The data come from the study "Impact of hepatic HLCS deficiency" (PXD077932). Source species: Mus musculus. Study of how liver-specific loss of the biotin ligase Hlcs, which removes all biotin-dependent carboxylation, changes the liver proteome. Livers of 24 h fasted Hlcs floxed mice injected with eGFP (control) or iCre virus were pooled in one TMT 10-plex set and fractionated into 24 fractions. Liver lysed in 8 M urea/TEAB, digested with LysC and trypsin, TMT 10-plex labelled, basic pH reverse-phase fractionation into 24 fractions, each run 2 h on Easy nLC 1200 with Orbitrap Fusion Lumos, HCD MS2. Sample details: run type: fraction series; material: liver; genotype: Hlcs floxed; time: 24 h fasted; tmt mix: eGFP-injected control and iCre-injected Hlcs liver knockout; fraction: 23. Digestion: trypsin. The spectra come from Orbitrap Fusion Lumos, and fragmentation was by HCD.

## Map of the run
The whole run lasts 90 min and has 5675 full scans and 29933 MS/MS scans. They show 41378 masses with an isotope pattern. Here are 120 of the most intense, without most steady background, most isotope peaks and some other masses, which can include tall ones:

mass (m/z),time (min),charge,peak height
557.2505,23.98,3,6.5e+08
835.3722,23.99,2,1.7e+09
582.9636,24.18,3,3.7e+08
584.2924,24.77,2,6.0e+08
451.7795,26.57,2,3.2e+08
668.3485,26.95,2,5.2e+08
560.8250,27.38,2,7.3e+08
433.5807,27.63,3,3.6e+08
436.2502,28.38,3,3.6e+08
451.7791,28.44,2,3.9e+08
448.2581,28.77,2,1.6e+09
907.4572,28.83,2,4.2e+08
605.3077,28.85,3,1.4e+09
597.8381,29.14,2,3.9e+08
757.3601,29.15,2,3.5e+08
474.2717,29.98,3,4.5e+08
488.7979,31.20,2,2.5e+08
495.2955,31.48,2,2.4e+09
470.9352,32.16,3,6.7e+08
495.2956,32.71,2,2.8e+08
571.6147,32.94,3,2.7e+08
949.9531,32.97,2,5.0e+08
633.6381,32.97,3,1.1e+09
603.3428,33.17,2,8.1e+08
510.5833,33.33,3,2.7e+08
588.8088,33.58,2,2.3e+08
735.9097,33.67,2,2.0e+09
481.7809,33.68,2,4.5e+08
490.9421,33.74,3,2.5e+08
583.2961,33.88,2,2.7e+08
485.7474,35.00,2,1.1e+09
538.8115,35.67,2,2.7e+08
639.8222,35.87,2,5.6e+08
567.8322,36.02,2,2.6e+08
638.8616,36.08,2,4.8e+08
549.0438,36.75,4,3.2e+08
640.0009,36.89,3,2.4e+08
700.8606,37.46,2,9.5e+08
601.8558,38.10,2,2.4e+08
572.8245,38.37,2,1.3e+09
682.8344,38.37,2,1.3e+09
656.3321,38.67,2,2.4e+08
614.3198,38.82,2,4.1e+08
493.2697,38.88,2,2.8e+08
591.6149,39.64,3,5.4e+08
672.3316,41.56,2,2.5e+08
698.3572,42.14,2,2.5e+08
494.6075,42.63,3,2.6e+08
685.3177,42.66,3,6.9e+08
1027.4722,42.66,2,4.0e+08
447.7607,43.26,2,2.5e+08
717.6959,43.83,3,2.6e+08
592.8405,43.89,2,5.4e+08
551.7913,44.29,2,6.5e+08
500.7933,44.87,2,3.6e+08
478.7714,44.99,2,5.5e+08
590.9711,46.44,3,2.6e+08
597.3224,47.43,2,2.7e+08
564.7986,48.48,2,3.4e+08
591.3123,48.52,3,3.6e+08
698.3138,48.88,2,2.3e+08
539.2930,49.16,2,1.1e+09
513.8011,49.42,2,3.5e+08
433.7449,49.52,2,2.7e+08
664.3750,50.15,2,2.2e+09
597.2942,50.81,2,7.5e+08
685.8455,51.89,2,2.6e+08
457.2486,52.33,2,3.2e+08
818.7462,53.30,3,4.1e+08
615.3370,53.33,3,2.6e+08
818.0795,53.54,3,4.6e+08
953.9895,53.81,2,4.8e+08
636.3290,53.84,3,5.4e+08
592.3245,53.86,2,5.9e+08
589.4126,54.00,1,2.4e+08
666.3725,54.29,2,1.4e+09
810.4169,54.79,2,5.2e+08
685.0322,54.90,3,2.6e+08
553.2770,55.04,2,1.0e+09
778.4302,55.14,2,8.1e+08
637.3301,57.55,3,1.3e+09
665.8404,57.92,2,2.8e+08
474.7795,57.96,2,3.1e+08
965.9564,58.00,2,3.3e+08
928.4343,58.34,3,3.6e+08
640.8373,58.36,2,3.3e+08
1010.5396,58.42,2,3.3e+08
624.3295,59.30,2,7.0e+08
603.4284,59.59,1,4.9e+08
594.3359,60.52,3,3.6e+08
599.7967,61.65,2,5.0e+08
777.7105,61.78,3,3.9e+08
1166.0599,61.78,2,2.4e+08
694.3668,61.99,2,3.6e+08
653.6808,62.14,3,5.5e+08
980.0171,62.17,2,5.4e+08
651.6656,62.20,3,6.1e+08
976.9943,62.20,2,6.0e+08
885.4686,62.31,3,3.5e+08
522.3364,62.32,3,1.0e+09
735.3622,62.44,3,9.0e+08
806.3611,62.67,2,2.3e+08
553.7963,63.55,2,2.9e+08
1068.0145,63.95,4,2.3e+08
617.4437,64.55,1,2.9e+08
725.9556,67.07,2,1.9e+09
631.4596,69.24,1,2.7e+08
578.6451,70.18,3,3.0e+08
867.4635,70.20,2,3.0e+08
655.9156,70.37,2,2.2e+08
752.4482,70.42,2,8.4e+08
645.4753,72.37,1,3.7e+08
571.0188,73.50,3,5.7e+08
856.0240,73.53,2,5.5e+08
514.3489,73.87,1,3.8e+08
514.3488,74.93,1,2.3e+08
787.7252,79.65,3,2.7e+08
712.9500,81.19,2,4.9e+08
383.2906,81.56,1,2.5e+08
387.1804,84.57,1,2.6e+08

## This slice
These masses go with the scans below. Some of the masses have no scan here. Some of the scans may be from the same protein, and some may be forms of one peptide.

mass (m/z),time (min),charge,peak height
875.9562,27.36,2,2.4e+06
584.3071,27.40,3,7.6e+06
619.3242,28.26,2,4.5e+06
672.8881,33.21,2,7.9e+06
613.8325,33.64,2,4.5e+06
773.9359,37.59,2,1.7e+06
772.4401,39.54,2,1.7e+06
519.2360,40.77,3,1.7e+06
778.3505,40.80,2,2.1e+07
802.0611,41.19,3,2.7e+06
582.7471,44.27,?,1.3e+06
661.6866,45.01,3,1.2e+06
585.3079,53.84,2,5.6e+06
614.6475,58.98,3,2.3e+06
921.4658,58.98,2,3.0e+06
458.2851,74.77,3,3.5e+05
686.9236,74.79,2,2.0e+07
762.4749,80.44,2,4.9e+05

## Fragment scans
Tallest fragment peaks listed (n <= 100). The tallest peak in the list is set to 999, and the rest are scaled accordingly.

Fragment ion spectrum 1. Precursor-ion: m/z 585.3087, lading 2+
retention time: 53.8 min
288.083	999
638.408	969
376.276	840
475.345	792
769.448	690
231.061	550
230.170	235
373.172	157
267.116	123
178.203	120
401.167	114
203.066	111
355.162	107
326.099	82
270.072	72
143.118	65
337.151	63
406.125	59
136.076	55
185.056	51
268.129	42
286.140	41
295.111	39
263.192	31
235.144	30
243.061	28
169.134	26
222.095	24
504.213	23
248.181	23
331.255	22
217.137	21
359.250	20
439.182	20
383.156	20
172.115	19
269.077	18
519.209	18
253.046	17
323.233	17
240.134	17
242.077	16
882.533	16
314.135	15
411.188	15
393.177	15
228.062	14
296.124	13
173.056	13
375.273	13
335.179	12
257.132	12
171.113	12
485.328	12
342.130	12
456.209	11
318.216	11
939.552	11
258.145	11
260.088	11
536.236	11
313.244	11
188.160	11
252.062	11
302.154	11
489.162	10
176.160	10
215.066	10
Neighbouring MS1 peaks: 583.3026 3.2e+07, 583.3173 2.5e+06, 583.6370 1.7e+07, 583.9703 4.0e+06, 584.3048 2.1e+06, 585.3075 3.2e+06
Putative peptide: DDGLMYVK[+229.1629] - 99%
From: Arylacetamide deacetylase (Aadac, Q99PG0)
Marked peaks: y1 376.276 | y2 475.345 | y3 638.408 | y4 769.448 | y5 882.533 | y6 939.552 | b2 231.061 | b3 288.083 | b4 401.167 | y1-NH3 359.250 | b3-H2O 270.072 | b4-H2O 383.156 | a2 203.066 | a3 260.088 | a4 373.172 | GL-CO internal 143.118 | GL internal 171.113 | DG internal 173.056 | MY-CO internal 267.116 | DGL internal 286.140 | MY internal 295.111 | GLM internal 302.154 | Y immonium 136.076 | cleaved tag 230.170

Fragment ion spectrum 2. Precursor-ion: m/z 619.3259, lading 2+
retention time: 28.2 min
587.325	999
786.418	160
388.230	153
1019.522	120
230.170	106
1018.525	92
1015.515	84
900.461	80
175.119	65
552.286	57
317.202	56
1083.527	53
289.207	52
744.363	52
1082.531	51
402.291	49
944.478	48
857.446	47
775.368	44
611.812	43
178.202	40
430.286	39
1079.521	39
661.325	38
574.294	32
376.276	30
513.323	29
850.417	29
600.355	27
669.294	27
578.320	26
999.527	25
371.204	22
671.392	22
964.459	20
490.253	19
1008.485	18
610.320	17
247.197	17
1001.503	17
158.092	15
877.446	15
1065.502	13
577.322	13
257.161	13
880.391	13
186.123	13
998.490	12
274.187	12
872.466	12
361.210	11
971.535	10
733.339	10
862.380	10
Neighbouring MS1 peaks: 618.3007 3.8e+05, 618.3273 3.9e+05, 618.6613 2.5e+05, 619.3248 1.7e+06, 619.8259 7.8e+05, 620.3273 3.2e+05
Putative peptide: [+229.1629]-SLM[+15.9949]SADNVR - 99%
From: ATP-dependent RNA helicase DHX15 (Dhx15, O35286)
Marked peaks: y1 175.119 | y2 274.187 | y3 388.230 | y5 574.294 | y6 661.325 | b1 317.202 | b2 430.286 | b3 577.322 | b6 850.417 | b7 964.459 | y1-NH3 158.092 | y2-NH3 257.161 | y3-NH3 371.204 | y7-CH4SO 744.363 | y8-CH4SO 857.446 | b3-CH4SO 513.323 | b4-CH4SO 600.355 | b5-CH4SO 671.392 | b6-CH4SO 786.418 | b7-CH4SO 900.461 | b8-CH4SO 999.527 | a1 289.207 | a2 402.291 | parent-CH4SO²⁺ 587.325 | parent-H2O²⁺ 610.320 | cleaved tag 230.170

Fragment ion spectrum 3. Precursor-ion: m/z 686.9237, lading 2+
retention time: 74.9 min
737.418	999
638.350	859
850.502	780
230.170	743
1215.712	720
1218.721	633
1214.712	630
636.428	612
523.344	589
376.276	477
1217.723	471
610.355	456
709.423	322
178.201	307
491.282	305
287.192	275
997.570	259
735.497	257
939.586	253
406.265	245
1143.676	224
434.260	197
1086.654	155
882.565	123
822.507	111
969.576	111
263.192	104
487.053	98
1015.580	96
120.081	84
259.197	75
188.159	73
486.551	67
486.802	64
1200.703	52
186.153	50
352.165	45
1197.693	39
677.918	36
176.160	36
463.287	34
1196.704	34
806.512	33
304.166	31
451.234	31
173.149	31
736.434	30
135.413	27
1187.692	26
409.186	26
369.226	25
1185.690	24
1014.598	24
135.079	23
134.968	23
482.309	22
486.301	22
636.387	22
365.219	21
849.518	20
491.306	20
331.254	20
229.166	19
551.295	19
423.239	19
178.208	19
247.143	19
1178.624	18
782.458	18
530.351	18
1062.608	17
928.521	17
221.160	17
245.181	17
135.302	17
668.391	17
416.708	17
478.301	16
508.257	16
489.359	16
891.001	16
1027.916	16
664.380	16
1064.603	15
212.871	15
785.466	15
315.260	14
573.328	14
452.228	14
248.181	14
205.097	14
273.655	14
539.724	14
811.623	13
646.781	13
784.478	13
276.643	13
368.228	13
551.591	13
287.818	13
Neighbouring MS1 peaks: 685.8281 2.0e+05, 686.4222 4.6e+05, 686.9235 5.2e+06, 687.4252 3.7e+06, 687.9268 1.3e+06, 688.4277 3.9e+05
Putative peptide: [+229.1629]-GFGFVLFK[+229.1629] - 99%
From: Heterogeneous nuclear ribonucleoprotein D0 (Hnrnpd, Q60668) (or a close relative)
Marked peaks: y1 376.276 | y2 523.344 | y3 636.428 | y4 735.497 | y5 882.565 | y6 939.586 | y7 1086.654 | b1 287.192 | b2 434.260 | b3 491.282 | b4 638.350 | b5 737.418 | b6 850.502 | b7 997.570 | a1 259.197 | a2 406.265 | a3 463.287 | a4 610.355 | a5 709.423 | a6 822.507 | a7 969.576 | parent-H2O²⁺ 677.918 | FG internal 205.097 | FV internal 247.143 | GFV internal 304.166 | FGF internal 352.165 | FGFV internal 451.234 | F immonium 120.081 | cleaved tag 230.170

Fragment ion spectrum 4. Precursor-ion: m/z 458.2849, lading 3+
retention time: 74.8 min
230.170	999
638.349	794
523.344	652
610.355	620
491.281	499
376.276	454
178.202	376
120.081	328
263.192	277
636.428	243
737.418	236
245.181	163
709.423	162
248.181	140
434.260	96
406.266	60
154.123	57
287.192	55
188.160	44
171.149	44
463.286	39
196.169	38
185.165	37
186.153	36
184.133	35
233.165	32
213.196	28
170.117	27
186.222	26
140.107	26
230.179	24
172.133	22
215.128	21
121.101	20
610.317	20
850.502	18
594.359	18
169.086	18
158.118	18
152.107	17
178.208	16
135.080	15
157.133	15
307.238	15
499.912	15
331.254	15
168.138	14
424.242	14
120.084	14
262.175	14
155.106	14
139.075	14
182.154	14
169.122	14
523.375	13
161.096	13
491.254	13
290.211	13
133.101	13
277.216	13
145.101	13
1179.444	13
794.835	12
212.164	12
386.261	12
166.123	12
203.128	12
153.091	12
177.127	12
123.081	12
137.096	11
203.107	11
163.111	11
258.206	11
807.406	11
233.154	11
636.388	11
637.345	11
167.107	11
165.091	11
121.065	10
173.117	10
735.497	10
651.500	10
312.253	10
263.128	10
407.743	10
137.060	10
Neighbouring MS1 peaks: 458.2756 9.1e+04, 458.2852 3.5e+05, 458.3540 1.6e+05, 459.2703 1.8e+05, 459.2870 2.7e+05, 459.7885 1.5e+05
The same neutral mass as scan 3, in a different charge state and at about the same time. The peaks in common include scan 3's b3, b4, b5, b6, y1, y2, y3 and y4.
Putative peptide: [+229.1629]-GFGFVLFK[+229.1629] - 99%
From: Heterogeneous nuclear ribonucleoprotein D0 (Hnrnpd, Q60668) (or a close relative)
Marked peaks: y1 376.276 | y2 523.344 | y2²⁺ 262.175 | y3 636.428 | y4 735.497 | b1 287.192 | b2 434.260 | b3 491.281 | b4 638.349 | b5 737.418 | b6 850.502 | a2 406.266 | a3 463.286 | a4 610.355 | a5 709.423 | F immonium 120.081 | cleaved tag 230.170

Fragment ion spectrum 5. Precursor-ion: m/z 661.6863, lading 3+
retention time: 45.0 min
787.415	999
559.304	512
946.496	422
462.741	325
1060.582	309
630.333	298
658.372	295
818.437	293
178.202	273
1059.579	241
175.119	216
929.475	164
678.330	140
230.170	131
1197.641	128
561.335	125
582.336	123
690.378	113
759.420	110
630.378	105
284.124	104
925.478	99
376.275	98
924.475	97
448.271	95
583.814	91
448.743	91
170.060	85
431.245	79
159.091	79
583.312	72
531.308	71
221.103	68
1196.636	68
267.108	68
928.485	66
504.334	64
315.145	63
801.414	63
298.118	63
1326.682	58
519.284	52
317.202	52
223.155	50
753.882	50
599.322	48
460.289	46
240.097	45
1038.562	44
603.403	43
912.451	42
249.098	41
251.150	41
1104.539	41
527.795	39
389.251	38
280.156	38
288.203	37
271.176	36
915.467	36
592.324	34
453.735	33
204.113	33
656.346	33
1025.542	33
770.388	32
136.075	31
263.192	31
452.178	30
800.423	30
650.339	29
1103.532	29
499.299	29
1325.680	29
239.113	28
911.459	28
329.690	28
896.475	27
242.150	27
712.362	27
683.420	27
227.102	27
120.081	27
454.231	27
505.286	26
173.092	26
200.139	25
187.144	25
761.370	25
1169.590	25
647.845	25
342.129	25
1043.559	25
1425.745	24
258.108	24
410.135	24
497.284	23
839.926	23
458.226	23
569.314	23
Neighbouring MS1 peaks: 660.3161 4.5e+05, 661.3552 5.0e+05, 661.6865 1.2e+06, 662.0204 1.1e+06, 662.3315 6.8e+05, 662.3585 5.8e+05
Putative peptide: [+229.1629]-SNQVEHLQQETATLR - 99%
From: Golgin subfamily A member 3 (Golga3, P55937)
Marked peaks: y1 175.119 | y2 288.203 | y3 389.251 | y4 460.289 | y5 561.335 | y6 690.378 | y7 818.437 | y8 946.496 | y9 1059.579 | y10 1196.636 | y11 1325.680 | b1 317.202 | b2 431.245 | b3 559.304 | b4 658.372 | b5 787.415 | b6 924.475 | b6²⁺ 462.741 | b7²⁺ 519.284 | b8²⁺ 583.312 | y2-NH3 271.176 | y7-H2O 800.423 | y7-NH3 801.414 | y8-H2O 928.485 | y8-NH3 929.475 | b5-NH3 770.388 | b6-H2O²⁺ 453.735 | b6-NH3²⁺ 454.231 | a3 531.308 | a4 630.378 | a5 759.420 | a6 896.475 | TA internal 173.092 | HL-CO internal 223.155 | EH-CO internal 239.113 | QE-H2O internal 240.097 | LQ internal 242.150 | EH-H2O internal 249.098 | HL internal 251.150 | QE internal 258.108 | EH internal 267.108 | cleaved tag 230.170 | b8²⁺ 13C 583.814 | b6 13C 925.478 | y9 13C 1060.582

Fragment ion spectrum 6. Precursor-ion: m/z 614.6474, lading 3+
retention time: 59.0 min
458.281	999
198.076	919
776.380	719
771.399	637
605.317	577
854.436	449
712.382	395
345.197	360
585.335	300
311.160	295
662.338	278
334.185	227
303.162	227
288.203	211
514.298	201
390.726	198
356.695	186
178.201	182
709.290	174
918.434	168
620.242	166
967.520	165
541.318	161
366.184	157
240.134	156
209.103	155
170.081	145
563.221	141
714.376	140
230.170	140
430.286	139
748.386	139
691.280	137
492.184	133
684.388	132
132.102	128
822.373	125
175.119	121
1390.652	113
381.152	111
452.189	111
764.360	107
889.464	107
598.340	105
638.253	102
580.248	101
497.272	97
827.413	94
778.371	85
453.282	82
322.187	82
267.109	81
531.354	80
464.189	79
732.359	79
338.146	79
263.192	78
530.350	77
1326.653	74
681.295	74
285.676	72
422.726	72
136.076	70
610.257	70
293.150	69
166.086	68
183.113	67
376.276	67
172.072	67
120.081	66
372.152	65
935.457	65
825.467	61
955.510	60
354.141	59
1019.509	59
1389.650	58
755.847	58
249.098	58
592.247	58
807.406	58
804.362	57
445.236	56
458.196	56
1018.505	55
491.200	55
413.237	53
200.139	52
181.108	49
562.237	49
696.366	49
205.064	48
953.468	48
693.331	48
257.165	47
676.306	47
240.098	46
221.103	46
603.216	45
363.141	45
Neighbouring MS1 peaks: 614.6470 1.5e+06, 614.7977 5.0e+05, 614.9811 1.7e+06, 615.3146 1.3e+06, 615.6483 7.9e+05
Putative peptide: [+229.1629]-DLM[+15.9949]GNIEQNEHAII - 99%
From: Macrophage mannose receptor 1 (Mrc1, Q61830)
Marked peaks: y1 132.102 | y4 453.282 | y6 696.366 | y8 953.468 | b1 345.197 | b2 458.281 | b3 605.317 | b4 662.338 | b5 776.380 | b6 889.464 | b7 1018.505 | b10 1389.650 | y7-NH3 807.406 | y8-H2O 935.457 | b3-CH4SO 541.318 | b4-CH4SO 598.340 | b5-CH4SO 712.382 | b6-CH4SO 825.467 | a2 430.286 | a5 748.386 | HAI internal 322.187 | EHA internal 338.146 | EQN-H2O internal 354.141 | NEH-H2O internal 363.141 | EQN internal 372.152 | NEH internal 381.152 | NEHA internal 452.189 | cleaved tag 230.170 | b7 13C 1019.509

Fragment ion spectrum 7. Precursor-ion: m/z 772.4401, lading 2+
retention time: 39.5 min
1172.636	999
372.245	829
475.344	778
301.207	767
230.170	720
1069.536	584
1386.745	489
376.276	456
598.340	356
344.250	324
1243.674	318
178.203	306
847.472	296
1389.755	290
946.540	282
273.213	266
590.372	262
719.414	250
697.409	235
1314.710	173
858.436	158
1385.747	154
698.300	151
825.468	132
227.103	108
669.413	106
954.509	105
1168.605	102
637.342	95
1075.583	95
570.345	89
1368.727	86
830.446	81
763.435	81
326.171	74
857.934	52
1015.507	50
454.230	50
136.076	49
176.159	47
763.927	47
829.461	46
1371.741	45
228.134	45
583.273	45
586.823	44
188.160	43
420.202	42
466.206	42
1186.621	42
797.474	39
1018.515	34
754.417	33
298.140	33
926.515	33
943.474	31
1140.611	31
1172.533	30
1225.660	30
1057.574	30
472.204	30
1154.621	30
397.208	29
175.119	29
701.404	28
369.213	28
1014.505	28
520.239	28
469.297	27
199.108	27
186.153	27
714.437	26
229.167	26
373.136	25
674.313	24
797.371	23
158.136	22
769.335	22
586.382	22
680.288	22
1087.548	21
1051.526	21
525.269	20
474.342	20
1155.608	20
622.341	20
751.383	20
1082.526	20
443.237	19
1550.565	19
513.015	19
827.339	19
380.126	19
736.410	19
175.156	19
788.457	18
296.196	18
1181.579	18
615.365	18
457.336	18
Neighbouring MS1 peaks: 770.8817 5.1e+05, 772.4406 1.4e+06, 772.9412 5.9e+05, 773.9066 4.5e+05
Putative peptide: [+229.1629]-AAPEVQEDVK[+229.1629] - 99%
From: 5-aminolevulinate synthase, erythroid-specific, mitochondrial (Alas2, P08680)
Marked peaks: y1 376.276 | y2 475.344 | y3 590.372 | y4 719.414 | y5 847.472 | y6 946.540 | y7 1075.583 | y8 1172.636 | y8²⁺ 586.823 | y9 1243.674 | y9²⁺ 622.341 | b1 301.207 | b2 372.245 | b3 469.297 | b4 598.340 | b5 697.409 | b6 825.468 | b7 954.509 | b8 1069.536 | b9 1168.605 | y2-H2O 457.336 | y4-H2O 701.404 | y5-H2O 829.461 | y5-NH3 830.446 | y7-H2O 1057.574 | y8-H2O 1154.621 | y8-NH3 1155.608 | y9-H2O 1225.660 | b8-H2O 1051.526 | a1 273.213 | a2 344.250 | a4 570.345 | a5 669.413 | a6 797.474 | a7 926.515 | a9 1140.611 | parent-H2O²⁺ 763.435 | parent-NH3²⁺ 763.927 | PE-CO internal 199.108 | PE internal 227.103 | VQ internal 228.134 | APE internal 298.140 | PEV internal 326.171 | QED internal 373.136 | APEV internal 397.208 | PEVQ internal 454.230 | VQED internal 472.204 | PEVQE internal 583.273 | PEVQED internal 698.300 | cleaved tag 230.170

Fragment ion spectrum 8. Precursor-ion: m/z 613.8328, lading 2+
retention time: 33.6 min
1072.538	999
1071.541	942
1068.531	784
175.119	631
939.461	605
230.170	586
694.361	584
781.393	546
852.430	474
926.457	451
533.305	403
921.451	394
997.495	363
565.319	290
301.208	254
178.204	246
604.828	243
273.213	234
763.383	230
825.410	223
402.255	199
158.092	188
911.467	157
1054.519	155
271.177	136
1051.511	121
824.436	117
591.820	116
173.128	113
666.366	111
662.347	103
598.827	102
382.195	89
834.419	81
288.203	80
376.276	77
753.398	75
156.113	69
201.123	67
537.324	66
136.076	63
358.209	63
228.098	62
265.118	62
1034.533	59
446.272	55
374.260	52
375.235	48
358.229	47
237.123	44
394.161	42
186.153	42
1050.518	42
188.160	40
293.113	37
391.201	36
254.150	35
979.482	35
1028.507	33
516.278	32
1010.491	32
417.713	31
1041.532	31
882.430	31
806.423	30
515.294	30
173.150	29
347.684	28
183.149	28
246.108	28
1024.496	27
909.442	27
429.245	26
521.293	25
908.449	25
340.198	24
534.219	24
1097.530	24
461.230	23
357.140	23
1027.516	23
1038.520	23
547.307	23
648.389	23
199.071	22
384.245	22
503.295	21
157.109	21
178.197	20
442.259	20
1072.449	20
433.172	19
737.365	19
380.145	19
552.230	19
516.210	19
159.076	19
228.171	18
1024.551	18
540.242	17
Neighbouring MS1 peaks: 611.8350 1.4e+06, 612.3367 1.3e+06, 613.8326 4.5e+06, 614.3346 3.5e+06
Putative peptide: [+229.1629]-ATYESASLR - 99%
From: Carnitine O-acetyltransferase (Crat, P47934)
Marked peaks: y1 175.119 | y2 288.203 | y3 375.235 | y4 446.272 | y5 533.305 | y6 662.347 | y7 825.410 | y8 926.457 | b1 301.208 | b2 402.255 | b3 565.319 | b4 694.361 | b5 781.393 | b6 852.430 | b7 939.461 | y1-H2O 157.109 | y1-NH3 158.092 | y2-NH3 271.177 | y3-NH3 358.209 | y4-NH3 429.245 | y5-H2O 515.294 | y5-NH3 516.278 | y8-H2O 908.449 | b2-H2O 384.245 | b3-H2O 547.307 | b5-H2O 763.383 | b6-H2O 834.419 | b7-H2O 921.451 | b8-H2O 1034.533 | a1 273.213 | a2 374.260 | a3 537.324 | a4 666.366 | a5 753.398 | a6 824.436 | a7 911.467 | parent-H2O²⁺ 604.828 | SA internal 159.076 | SL-CO internal 173.128 | SL internal 201.123 | SAS-H2O internal 228.098 | TY-CO internal 237.123 | SAS internal 246.108 | TY internal 265.118 | YE internal 293.113 | YES internal 380.145 | TYE internal 394.161 | Y immonium 136.076 | cleaved tag 230.170

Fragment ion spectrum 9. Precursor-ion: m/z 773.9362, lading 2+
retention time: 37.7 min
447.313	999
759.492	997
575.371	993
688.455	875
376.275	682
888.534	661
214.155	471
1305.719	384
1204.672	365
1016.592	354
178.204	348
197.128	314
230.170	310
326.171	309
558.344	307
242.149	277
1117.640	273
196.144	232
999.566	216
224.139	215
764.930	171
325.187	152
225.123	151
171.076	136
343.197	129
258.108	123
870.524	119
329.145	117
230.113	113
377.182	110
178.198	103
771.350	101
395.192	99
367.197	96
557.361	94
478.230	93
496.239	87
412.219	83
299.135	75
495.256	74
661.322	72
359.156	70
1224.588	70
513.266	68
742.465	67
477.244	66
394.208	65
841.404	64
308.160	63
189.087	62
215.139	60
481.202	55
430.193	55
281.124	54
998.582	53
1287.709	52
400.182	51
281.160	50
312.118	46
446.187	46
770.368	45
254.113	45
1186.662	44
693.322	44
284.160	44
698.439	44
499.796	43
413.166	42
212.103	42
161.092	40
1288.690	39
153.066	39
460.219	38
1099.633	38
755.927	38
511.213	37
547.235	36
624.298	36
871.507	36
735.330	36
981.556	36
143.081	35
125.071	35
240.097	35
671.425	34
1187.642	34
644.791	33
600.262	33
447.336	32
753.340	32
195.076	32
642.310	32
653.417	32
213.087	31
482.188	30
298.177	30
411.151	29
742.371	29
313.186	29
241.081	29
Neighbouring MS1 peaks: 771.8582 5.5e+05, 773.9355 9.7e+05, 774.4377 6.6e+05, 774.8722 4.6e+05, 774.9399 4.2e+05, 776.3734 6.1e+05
Putative peptide: QLTSTQEALQAK[+229.1629] - 99%
From: Golgin subfamily A member 3 (Golga3, P55937)
Marked peaks: y1 376.275 | y2 447.313 | y3 575.371 | y4 688.455 | y5 759.492 | y6 888.534 | y7 1016.592 | y8 1117.640 | y9 1204.672 | y10 1305.719 | b2 242.149 | b3 343.197 | y3-H2O 557.361 | y3-NH3 558.344 | y4-NH3 671.425 | y5-NH3 742.465 | y6-H2O 870.524 | y6-NH3 871.507 | y7-H2O 998.582 | y7-NH3 999.566 | y7-H2O²⁺ 499.796 | y8-H2O 1099.633 | y9-H2O 1186.662 | y9-NH3 1187.642 | y10-H2O 1287.709 | y10-NH3 1288.690 | b2-H2O 224.139 | b2-NH3 225.123 | b3-H2O 325.187 | b3-NH3 326.171 | b4-H2O 412.219 | b5-H2O 513.266 | b6-NH3 642.310 | b7-H2O 770.368 | b7-NH3 771.350 | b8-H2O 841.404 | a2 214.155 | parent-H2O²⁺ 764.930 | TS-CO internal 161.092 | TS-H2O internal 171.076 | TS internal 189.087 | LT-H2O internal 197.128 | TQ-H2O internal 212.103 | LT internal 215.139 | TQ internal 230.113 | QE-H2O internal 240.097 | QE internal 258.108 | ALQ internal 313.186 | QEA internal 329.145 | TQE internal 359.156 | TQEA internal 430.193 | STQE internal 446.187 | cleaved tag 230.170

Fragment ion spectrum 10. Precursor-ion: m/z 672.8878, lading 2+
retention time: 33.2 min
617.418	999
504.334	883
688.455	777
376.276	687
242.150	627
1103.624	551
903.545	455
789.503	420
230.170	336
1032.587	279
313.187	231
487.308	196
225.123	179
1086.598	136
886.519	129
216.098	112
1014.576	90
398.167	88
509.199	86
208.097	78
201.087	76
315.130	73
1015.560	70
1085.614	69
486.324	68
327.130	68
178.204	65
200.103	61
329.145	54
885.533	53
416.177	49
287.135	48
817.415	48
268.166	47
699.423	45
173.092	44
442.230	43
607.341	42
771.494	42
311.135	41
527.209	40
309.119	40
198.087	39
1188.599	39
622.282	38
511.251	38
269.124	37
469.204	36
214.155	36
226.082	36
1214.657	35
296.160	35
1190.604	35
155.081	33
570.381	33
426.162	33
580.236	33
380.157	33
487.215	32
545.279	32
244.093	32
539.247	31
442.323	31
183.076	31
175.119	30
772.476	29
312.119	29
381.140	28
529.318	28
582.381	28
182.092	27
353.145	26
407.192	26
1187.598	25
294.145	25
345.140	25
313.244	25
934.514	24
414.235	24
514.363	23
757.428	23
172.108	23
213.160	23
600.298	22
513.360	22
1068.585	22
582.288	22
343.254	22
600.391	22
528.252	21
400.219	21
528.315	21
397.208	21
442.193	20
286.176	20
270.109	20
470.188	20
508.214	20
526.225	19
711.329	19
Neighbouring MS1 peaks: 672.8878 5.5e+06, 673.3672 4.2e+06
Putative peptide: LQAENTALQK[+229.1629] - 99%
From: GRIP1-associated protein 1 (Gripap1, Q8VD04)
Marked peaks: y1 376.276 | y2 504.334 | y3 617.418 | y4 688.455 | y5 789.503 | y6 903.545 | y7 1032.587 | y8 1103.624 | b2 242.150 | b3 313.187 | b4 442.230 | y2-H2O 486.324 | y2-NH3 487.308 | y3-NH3 600.391 | y5-H2O 771.494 | y5-NH3 772.476 | y6-H2O 885.533 | y6-NH3 886.519 | y7-H2O 1014.576 | y7-NH3 1015.560 | y8-H2O 1085.614 | y8-NH3 1086.598 | y9-NH3 1214.657 | y9-H2O²⁺ 607.341 | b2-NH3 225.123 | b3-NH3 296.160 | b5-NH3 539.247 | b7-NH3 711.329 | a2 214.155 | a4 414.235 | TA-H2O internal 155.081 | QA-CO internal 172.108 | TA internal 173.092 | AE-H2O internal 183.076 | NT-H2O internal 198.087 | QA internal 200.103 | AE internal 201.087 | NT internal 216.098 | EN-H2O internal 226.082 | EN internal 244.093 | TAL-H2O internal 268.166 | NTA-H2O internal 269.124 | TAL internal 286.176 | NTA internal 287.135 | QAE-H2O internal 311.135 | AEN internal 315.130 | ENT-H2O internal 327.130 | QAE internal 329.145 | ENT internal 345.140 | NTAL internal 400.219 | AENT internal 416.177 | cleaved tag 230.170

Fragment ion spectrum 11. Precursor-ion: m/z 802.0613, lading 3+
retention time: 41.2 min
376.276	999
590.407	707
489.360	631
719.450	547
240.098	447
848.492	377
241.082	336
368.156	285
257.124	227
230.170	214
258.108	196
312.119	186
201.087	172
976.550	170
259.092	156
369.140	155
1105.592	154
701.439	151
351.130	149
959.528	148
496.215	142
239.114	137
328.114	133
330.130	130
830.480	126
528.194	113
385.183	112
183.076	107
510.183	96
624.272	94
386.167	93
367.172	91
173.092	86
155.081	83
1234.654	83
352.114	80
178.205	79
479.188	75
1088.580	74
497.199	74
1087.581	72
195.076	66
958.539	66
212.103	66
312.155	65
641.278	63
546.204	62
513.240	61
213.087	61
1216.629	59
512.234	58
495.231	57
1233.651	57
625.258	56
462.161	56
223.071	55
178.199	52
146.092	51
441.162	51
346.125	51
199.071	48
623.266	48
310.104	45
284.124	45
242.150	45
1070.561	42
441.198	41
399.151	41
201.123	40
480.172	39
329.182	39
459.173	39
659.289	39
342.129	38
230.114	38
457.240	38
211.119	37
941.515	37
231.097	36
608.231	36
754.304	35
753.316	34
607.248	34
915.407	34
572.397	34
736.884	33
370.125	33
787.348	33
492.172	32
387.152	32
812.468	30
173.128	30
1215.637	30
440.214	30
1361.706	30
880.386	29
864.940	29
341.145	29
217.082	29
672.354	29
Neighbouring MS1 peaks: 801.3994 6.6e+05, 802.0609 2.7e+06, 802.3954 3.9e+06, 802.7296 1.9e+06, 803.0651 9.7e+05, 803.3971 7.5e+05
Putative peptide: EAEESLQQQQQEQEETLK[+229.1629] - 99%
From: GRIP1-associated protein 1 (Gripap1, Q8VD04)
Marked peaks: y1 376.276 | y2 489.360 | y3 590.407 | y4 719.450 | y5 848.492 | y6 976.550 | y7 1105.592 | y8 1233.651 | y9 1361.706 | b2 201.087 | b3 330.130 | b4 459.173 | b5 546.204 | b6 659.289 | b7 787.348 | b8 915.407 | y3-H2O 572.397 | y4-H2O 701.439 | y5-H2O 830.480 | y6-H2O 958.539 | y6-NH3 959.528 | y7-H2O 1087.581 | y8-H2O 1215.637 | y8-NH3 1216.629 | y9-H2O²⁺ 672.354 | y12-NH3²⁺ 864.940 | b2-H2O 183.076 | b3-H2O 312.119 | b4-H2O 441.162 | b5-H2O 528.194 | b6-H2O 641.278 | a2 173.092 | SL-CO internal 173.128 | ES-H2O internal 199.071 | SL internal 201.123 | ET-H2O internal 213.087 | ES internal 217.082 | QE-CO internal 230.114 | ET internal 231.097 | QE-H2O internal 240.098 | EE-H2O internal 241.082 | LQ internal 242.150 | QQ internal 257.124 | QE internal 258.108 | EE internal 259.092 | EES-H2O internal 328.114 | SLQ internal 329.182 | EES internal 346.125 | QQE-H2O internal 368.156 | EQE-H2O internal 369.140 | QQQ internal 385.183 | QQE internal 386.167 | EQE internal 387.152 | SLQQ internal 457.240 | QQQQ internal 513.240 | cleaved tag 230.170 | y7-H2O 13C 1088.580 | y8 13C 1234.654

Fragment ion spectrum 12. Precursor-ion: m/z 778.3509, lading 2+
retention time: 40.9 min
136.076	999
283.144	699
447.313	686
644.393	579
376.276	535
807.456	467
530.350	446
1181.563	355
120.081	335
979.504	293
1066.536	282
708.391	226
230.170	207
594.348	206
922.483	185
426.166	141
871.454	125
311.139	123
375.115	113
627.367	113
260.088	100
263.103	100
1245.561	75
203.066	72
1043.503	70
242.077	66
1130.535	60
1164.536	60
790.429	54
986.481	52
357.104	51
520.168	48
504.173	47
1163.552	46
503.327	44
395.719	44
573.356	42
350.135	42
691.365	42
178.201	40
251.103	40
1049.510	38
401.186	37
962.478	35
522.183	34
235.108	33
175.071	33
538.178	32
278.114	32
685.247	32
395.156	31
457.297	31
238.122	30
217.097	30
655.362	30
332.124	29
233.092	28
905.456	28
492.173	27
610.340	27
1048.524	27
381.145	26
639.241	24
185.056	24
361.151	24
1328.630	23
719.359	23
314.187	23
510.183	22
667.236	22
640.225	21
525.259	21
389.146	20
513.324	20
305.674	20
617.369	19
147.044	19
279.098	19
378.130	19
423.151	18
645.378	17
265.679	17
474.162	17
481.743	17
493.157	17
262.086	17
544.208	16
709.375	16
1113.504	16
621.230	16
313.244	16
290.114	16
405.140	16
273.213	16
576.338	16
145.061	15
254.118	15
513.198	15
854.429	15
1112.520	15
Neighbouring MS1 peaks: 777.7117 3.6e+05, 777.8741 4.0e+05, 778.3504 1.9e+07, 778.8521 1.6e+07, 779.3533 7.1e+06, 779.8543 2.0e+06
Putative peptide: YFDSGDYNM[+15.9949]AK[+229.1629] - 99%
From: cAMP-regulated phosphoprotein 19 (Arpp19, P56212) (or a close relative)
Marked peaks: y1 376.276 | y2 447.313 | y3 594.348 | y4 708.391 | y5 871.454 | y6 986.481 | y7 1043.503 | y8 1130.535 | y9 1245.561 | b2 311.139 | b3 426.166 | b4 513.198 | b6 685.247 | y3-CH4SO 530.350 | y3-H2O 576.338 | y4-CH4SO 644.393 | y4-NH3 691.365 | y5-CH4SO 807.456 | y5-NH3 854.429 | y6-CH4SO 922.483 | y7-CH4SO 979.504 | y8-CH4SO 1066.536 | y8-H2O 1112.520 | y8-NH3 1113.504 | y9-CH4SO 1181.563 | y10-CH4SO 1328.630 | b6-H2O 667.236 | a2 283.144 | SG internal 145.061 | DS-CO internal 175.071 | DS-H2O internal 185.056 | DS internal 203.066 | FD-CO internal 235.108 | DSG-H2O internal 242.077 | DY-CO internal 251.103 | DSG internal 260.088 | NM[+15.9949] internal 262.086 | FD internal 263.103 | YN internal 278.114 | DY internal 279.098 | FDS-H2O internal 332.124 | FDS internal 350.135 | DSGD internal 375.115 | SGDY internal 423.151 | F immonium 120.081 | Y immonium 136.076 | cleaved tag 230.170

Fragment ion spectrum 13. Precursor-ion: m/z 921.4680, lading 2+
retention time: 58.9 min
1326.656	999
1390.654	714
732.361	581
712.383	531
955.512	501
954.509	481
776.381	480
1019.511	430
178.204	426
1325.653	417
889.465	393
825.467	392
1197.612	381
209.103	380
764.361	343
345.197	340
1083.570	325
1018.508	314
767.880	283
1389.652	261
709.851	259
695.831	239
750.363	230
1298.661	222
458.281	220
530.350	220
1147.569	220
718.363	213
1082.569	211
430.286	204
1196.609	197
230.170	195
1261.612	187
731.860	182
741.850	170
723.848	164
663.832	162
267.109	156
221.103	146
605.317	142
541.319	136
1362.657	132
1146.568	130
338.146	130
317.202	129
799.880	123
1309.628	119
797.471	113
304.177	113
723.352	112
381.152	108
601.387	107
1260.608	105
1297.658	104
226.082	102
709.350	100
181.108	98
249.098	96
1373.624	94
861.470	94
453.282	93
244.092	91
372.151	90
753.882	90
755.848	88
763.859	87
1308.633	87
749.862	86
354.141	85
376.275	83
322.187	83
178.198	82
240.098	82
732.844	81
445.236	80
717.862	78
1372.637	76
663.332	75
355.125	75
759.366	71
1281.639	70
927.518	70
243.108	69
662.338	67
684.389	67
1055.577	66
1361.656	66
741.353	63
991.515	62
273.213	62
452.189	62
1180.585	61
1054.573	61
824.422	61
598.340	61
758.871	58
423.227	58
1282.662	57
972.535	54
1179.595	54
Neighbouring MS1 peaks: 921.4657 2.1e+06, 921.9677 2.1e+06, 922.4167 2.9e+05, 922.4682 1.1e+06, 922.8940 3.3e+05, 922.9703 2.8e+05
Same neutral mass as scan 6, at another charge and at about the same time. The peaks in common include that scan's b2, b3, b4, b5, b6, b7, b10 and y4.
Putative peptide: [+229.1629]-DLM[+15.9949]GNIEQNEHAII - 99%
From: Macrophage mannose receptor 1 (Mrc1, Q61830)
Marked peaks: y4 453.282 | y7 824.422 | y10 1180.585 | b1 345.197 | b2 458.281 | b3 605.317 | b4 662.338 | b5 776.381 | b6 889.465 | b7 1018.508 | b8 1146.568 | b9 1260.608 | b10 1389.652 | b11²⁺ 763.859 | b3-CH4SO 541.319 | b4-CH4SO 598.340 | b5-CH4SO 712.383 | b6-CH4SO 825.467 | b7-CH4SO 954.509 | b8-CH4SO 1082.569 | b9-CH4SO 1196.609 | b10-CH4SO 1325.653 | b10-NH3 1372.637 | a1 317.202 | a2 430.286 | a6 861.470 | a10 1361.656 | cleaved tag 230.170 | b7-CH4SO 13C 955.512

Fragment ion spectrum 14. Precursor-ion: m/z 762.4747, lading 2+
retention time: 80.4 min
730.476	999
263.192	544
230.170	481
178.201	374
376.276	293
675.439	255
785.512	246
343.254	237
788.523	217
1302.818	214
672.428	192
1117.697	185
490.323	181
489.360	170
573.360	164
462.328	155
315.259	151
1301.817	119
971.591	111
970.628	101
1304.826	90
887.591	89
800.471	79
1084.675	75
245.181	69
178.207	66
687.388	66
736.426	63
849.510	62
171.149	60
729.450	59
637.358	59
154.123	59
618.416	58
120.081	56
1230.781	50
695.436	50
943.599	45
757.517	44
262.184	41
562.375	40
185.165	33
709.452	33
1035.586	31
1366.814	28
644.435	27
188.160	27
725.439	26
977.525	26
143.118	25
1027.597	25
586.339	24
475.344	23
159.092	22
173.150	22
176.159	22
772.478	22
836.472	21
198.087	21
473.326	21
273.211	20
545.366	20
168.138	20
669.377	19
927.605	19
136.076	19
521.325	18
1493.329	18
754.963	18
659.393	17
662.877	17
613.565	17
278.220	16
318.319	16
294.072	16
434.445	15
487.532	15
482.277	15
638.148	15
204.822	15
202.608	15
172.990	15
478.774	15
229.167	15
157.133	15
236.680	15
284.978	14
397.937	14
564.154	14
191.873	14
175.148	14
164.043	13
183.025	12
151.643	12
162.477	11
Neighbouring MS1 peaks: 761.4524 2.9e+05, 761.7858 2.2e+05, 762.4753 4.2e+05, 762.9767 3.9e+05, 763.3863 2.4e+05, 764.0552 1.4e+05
Putative peptide: [+229.1629]-LFM[+15.9949]VLWLK[+229.1629] - 99%
From: Chloride intracellular channel protein 1 (Clic1, Q9Z1Q5)
Marked peaks: y1 376.276 | y2 489.360 | y3 675.439 | y4 788.523 | y5 887.591 | b1 343.254 | b2 490.323 | b3 637.358 | b4 736.426 | b5 849.510 | b6 1035.586 | y6-CH4SO 970.628 | y7-CH4SO 1117.697 | b3-CH4SO 573.360 | b4-CH4SO 672.428 | b5-CH4SO 785.512 | b6-CH4SO 971.591 | b7-CH4SO 1084.675 | a1 315.259 | a2 462.328 | parent-CH4SO²⁺ 730.476 | F immonium 120.081 | W immonium 159.092 | cleaved tag 230.170

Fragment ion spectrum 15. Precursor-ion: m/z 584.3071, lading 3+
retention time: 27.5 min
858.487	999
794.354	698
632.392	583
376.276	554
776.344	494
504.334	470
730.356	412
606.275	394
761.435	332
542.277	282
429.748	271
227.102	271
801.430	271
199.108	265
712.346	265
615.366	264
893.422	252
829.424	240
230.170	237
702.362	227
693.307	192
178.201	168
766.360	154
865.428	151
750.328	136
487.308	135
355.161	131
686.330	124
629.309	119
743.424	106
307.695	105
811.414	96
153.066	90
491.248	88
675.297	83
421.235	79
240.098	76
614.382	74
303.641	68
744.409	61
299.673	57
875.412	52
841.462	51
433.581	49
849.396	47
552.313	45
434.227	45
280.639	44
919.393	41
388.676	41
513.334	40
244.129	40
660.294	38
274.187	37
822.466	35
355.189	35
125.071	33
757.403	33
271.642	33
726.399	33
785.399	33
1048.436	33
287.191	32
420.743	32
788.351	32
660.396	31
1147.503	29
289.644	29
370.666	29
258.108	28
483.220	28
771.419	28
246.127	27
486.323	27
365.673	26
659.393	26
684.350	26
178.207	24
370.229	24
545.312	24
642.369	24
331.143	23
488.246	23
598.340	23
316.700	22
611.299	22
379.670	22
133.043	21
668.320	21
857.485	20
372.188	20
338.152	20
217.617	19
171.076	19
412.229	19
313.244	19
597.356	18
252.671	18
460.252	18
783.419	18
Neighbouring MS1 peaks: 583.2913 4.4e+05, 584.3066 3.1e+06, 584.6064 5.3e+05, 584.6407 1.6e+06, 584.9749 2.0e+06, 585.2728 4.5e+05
Putative peptide: [+229.1629]-GM[+15.9949]GDSTVPEQQK[+229.1629] - 99%
From: Carnitine O-acetyltransferase (Crat, P47934)
Marked peaks: y1 376.276 | y2 504.334 | y2²⁺ 252.671 | y3 632.392 | y3²⁺ 316.700 | y4 761.435 | y5 858.487 | y5²⁺ 429.748 | b1 287.191 | b2 434.227 | b3 491.248 | b4 606.275 | b5 693.307 | b6 794.354 | b7 893.422 | y2-H2O 486.323 | y2-NH3 487.308 | y3-H2O 614.382 | y3-NH3 615.366 | y4-H2O 743.424 | y4-NH3 744.409 | y5-NH3 841.462 | y5-H2O²⁺ 420.743 | y5-NH3²⁺ 421.235 | b2-CH4SO 370.229 | b4-CH4SO 542.277 | b5-CH4SO 629.309 | b5-H2O 675.297 | b6-CH4SO 730.356 | b6-H2O 776.344 | b7-CH4SO 829.424 | b7-H2O 875.412 | a6 766.360 | a7 865.428 | PE-CO internal 199.108 | PE internal 227.102 | EQ-H2O internal 240.098 | EQ internal 258.108 | PEQ internal 355.161 | PEQQ internal 483.220 | cleaved tag 230.170

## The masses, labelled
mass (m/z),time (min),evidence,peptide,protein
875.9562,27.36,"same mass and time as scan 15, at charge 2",[+229.1629]-GM[+15.9949]GDSTVPEQQK[+229.1629],Crat
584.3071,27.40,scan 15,[+229.1629]-GM[+15.9949]GDSTVPEQQK[+229.1629],Crat
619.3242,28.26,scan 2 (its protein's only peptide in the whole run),[+229.1629]-SLM[+15.9949]SADNVR,Dhx15 (rests on one peptide)
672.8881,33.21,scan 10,LQAENTALQK[+229.1629],Gripap1
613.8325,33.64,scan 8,[+229.1629]-ATYESASLR,Crat
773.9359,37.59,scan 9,QLTSTQEALQAK[+229.1629],Golga3
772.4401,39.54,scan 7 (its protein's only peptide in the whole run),[+229.1629]-AAPEVQEDVK[+229.1629],Alas2 (rests on one peptide)
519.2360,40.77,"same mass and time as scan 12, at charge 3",YFDSGDYNM[+15.9949]AK[+229.1629],Arpp19 (or a close relative)
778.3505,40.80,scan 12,YFDSGDYNM[+15.9949]AK[+229.1629],Arpp19 (or a close relative)
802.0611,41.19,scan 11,EAEESLQQQQQEQEETLK[+229.1629],Gripap1
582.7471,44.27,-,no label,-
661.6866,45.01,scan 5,[+229.1629]-SNQVEHLQQETATLR,Golga3
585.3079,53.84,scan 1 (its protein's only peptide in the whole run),DDGLMYVK[+229.1629],Aadac (rests on one peptide)
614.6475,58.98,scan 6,[+229.1629]-DLM[+15.9949]GNIEQNEHAII,Mrc1
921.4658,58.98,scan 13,[+229.1629]-DLM[+15.9949]GNIEQNEHAII,Mrc1
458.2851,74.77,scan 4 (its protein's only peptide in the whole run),[+229.1629]-GFGFVLFK[+229.1629],Hnrnpd (or a close relative) (rests on one peptide)
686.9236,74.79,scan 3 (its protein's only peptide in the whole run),[+229.1629]-GFGFVLFK[+229.1629],Hnrnpd (or a close relative) (rests on one peptide)
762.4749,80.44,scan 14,[+229.1629]-LFM[+15.9949]VLWLK[+229.1629],Clic1

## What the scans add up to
- Scans 5 and 9: 2 peptides of Golgin subfamily A member 3 (Golga3, P55937). These scans cover residues 721-732 and 817-831 of its 1487 residues.
- Scans 8 and 15: 2 peptides of Carnitine O-acetyltransferase (Crat, P47934). These scans cover residues 450-458 and 481-492 of its 626 residues.
- Scans 10 and 11: 2 peptides of GRIP1-associated protein 1 (Gripap1, Q8VD04). These scans cover residues 136-145 and 496-513 of its 806 residues.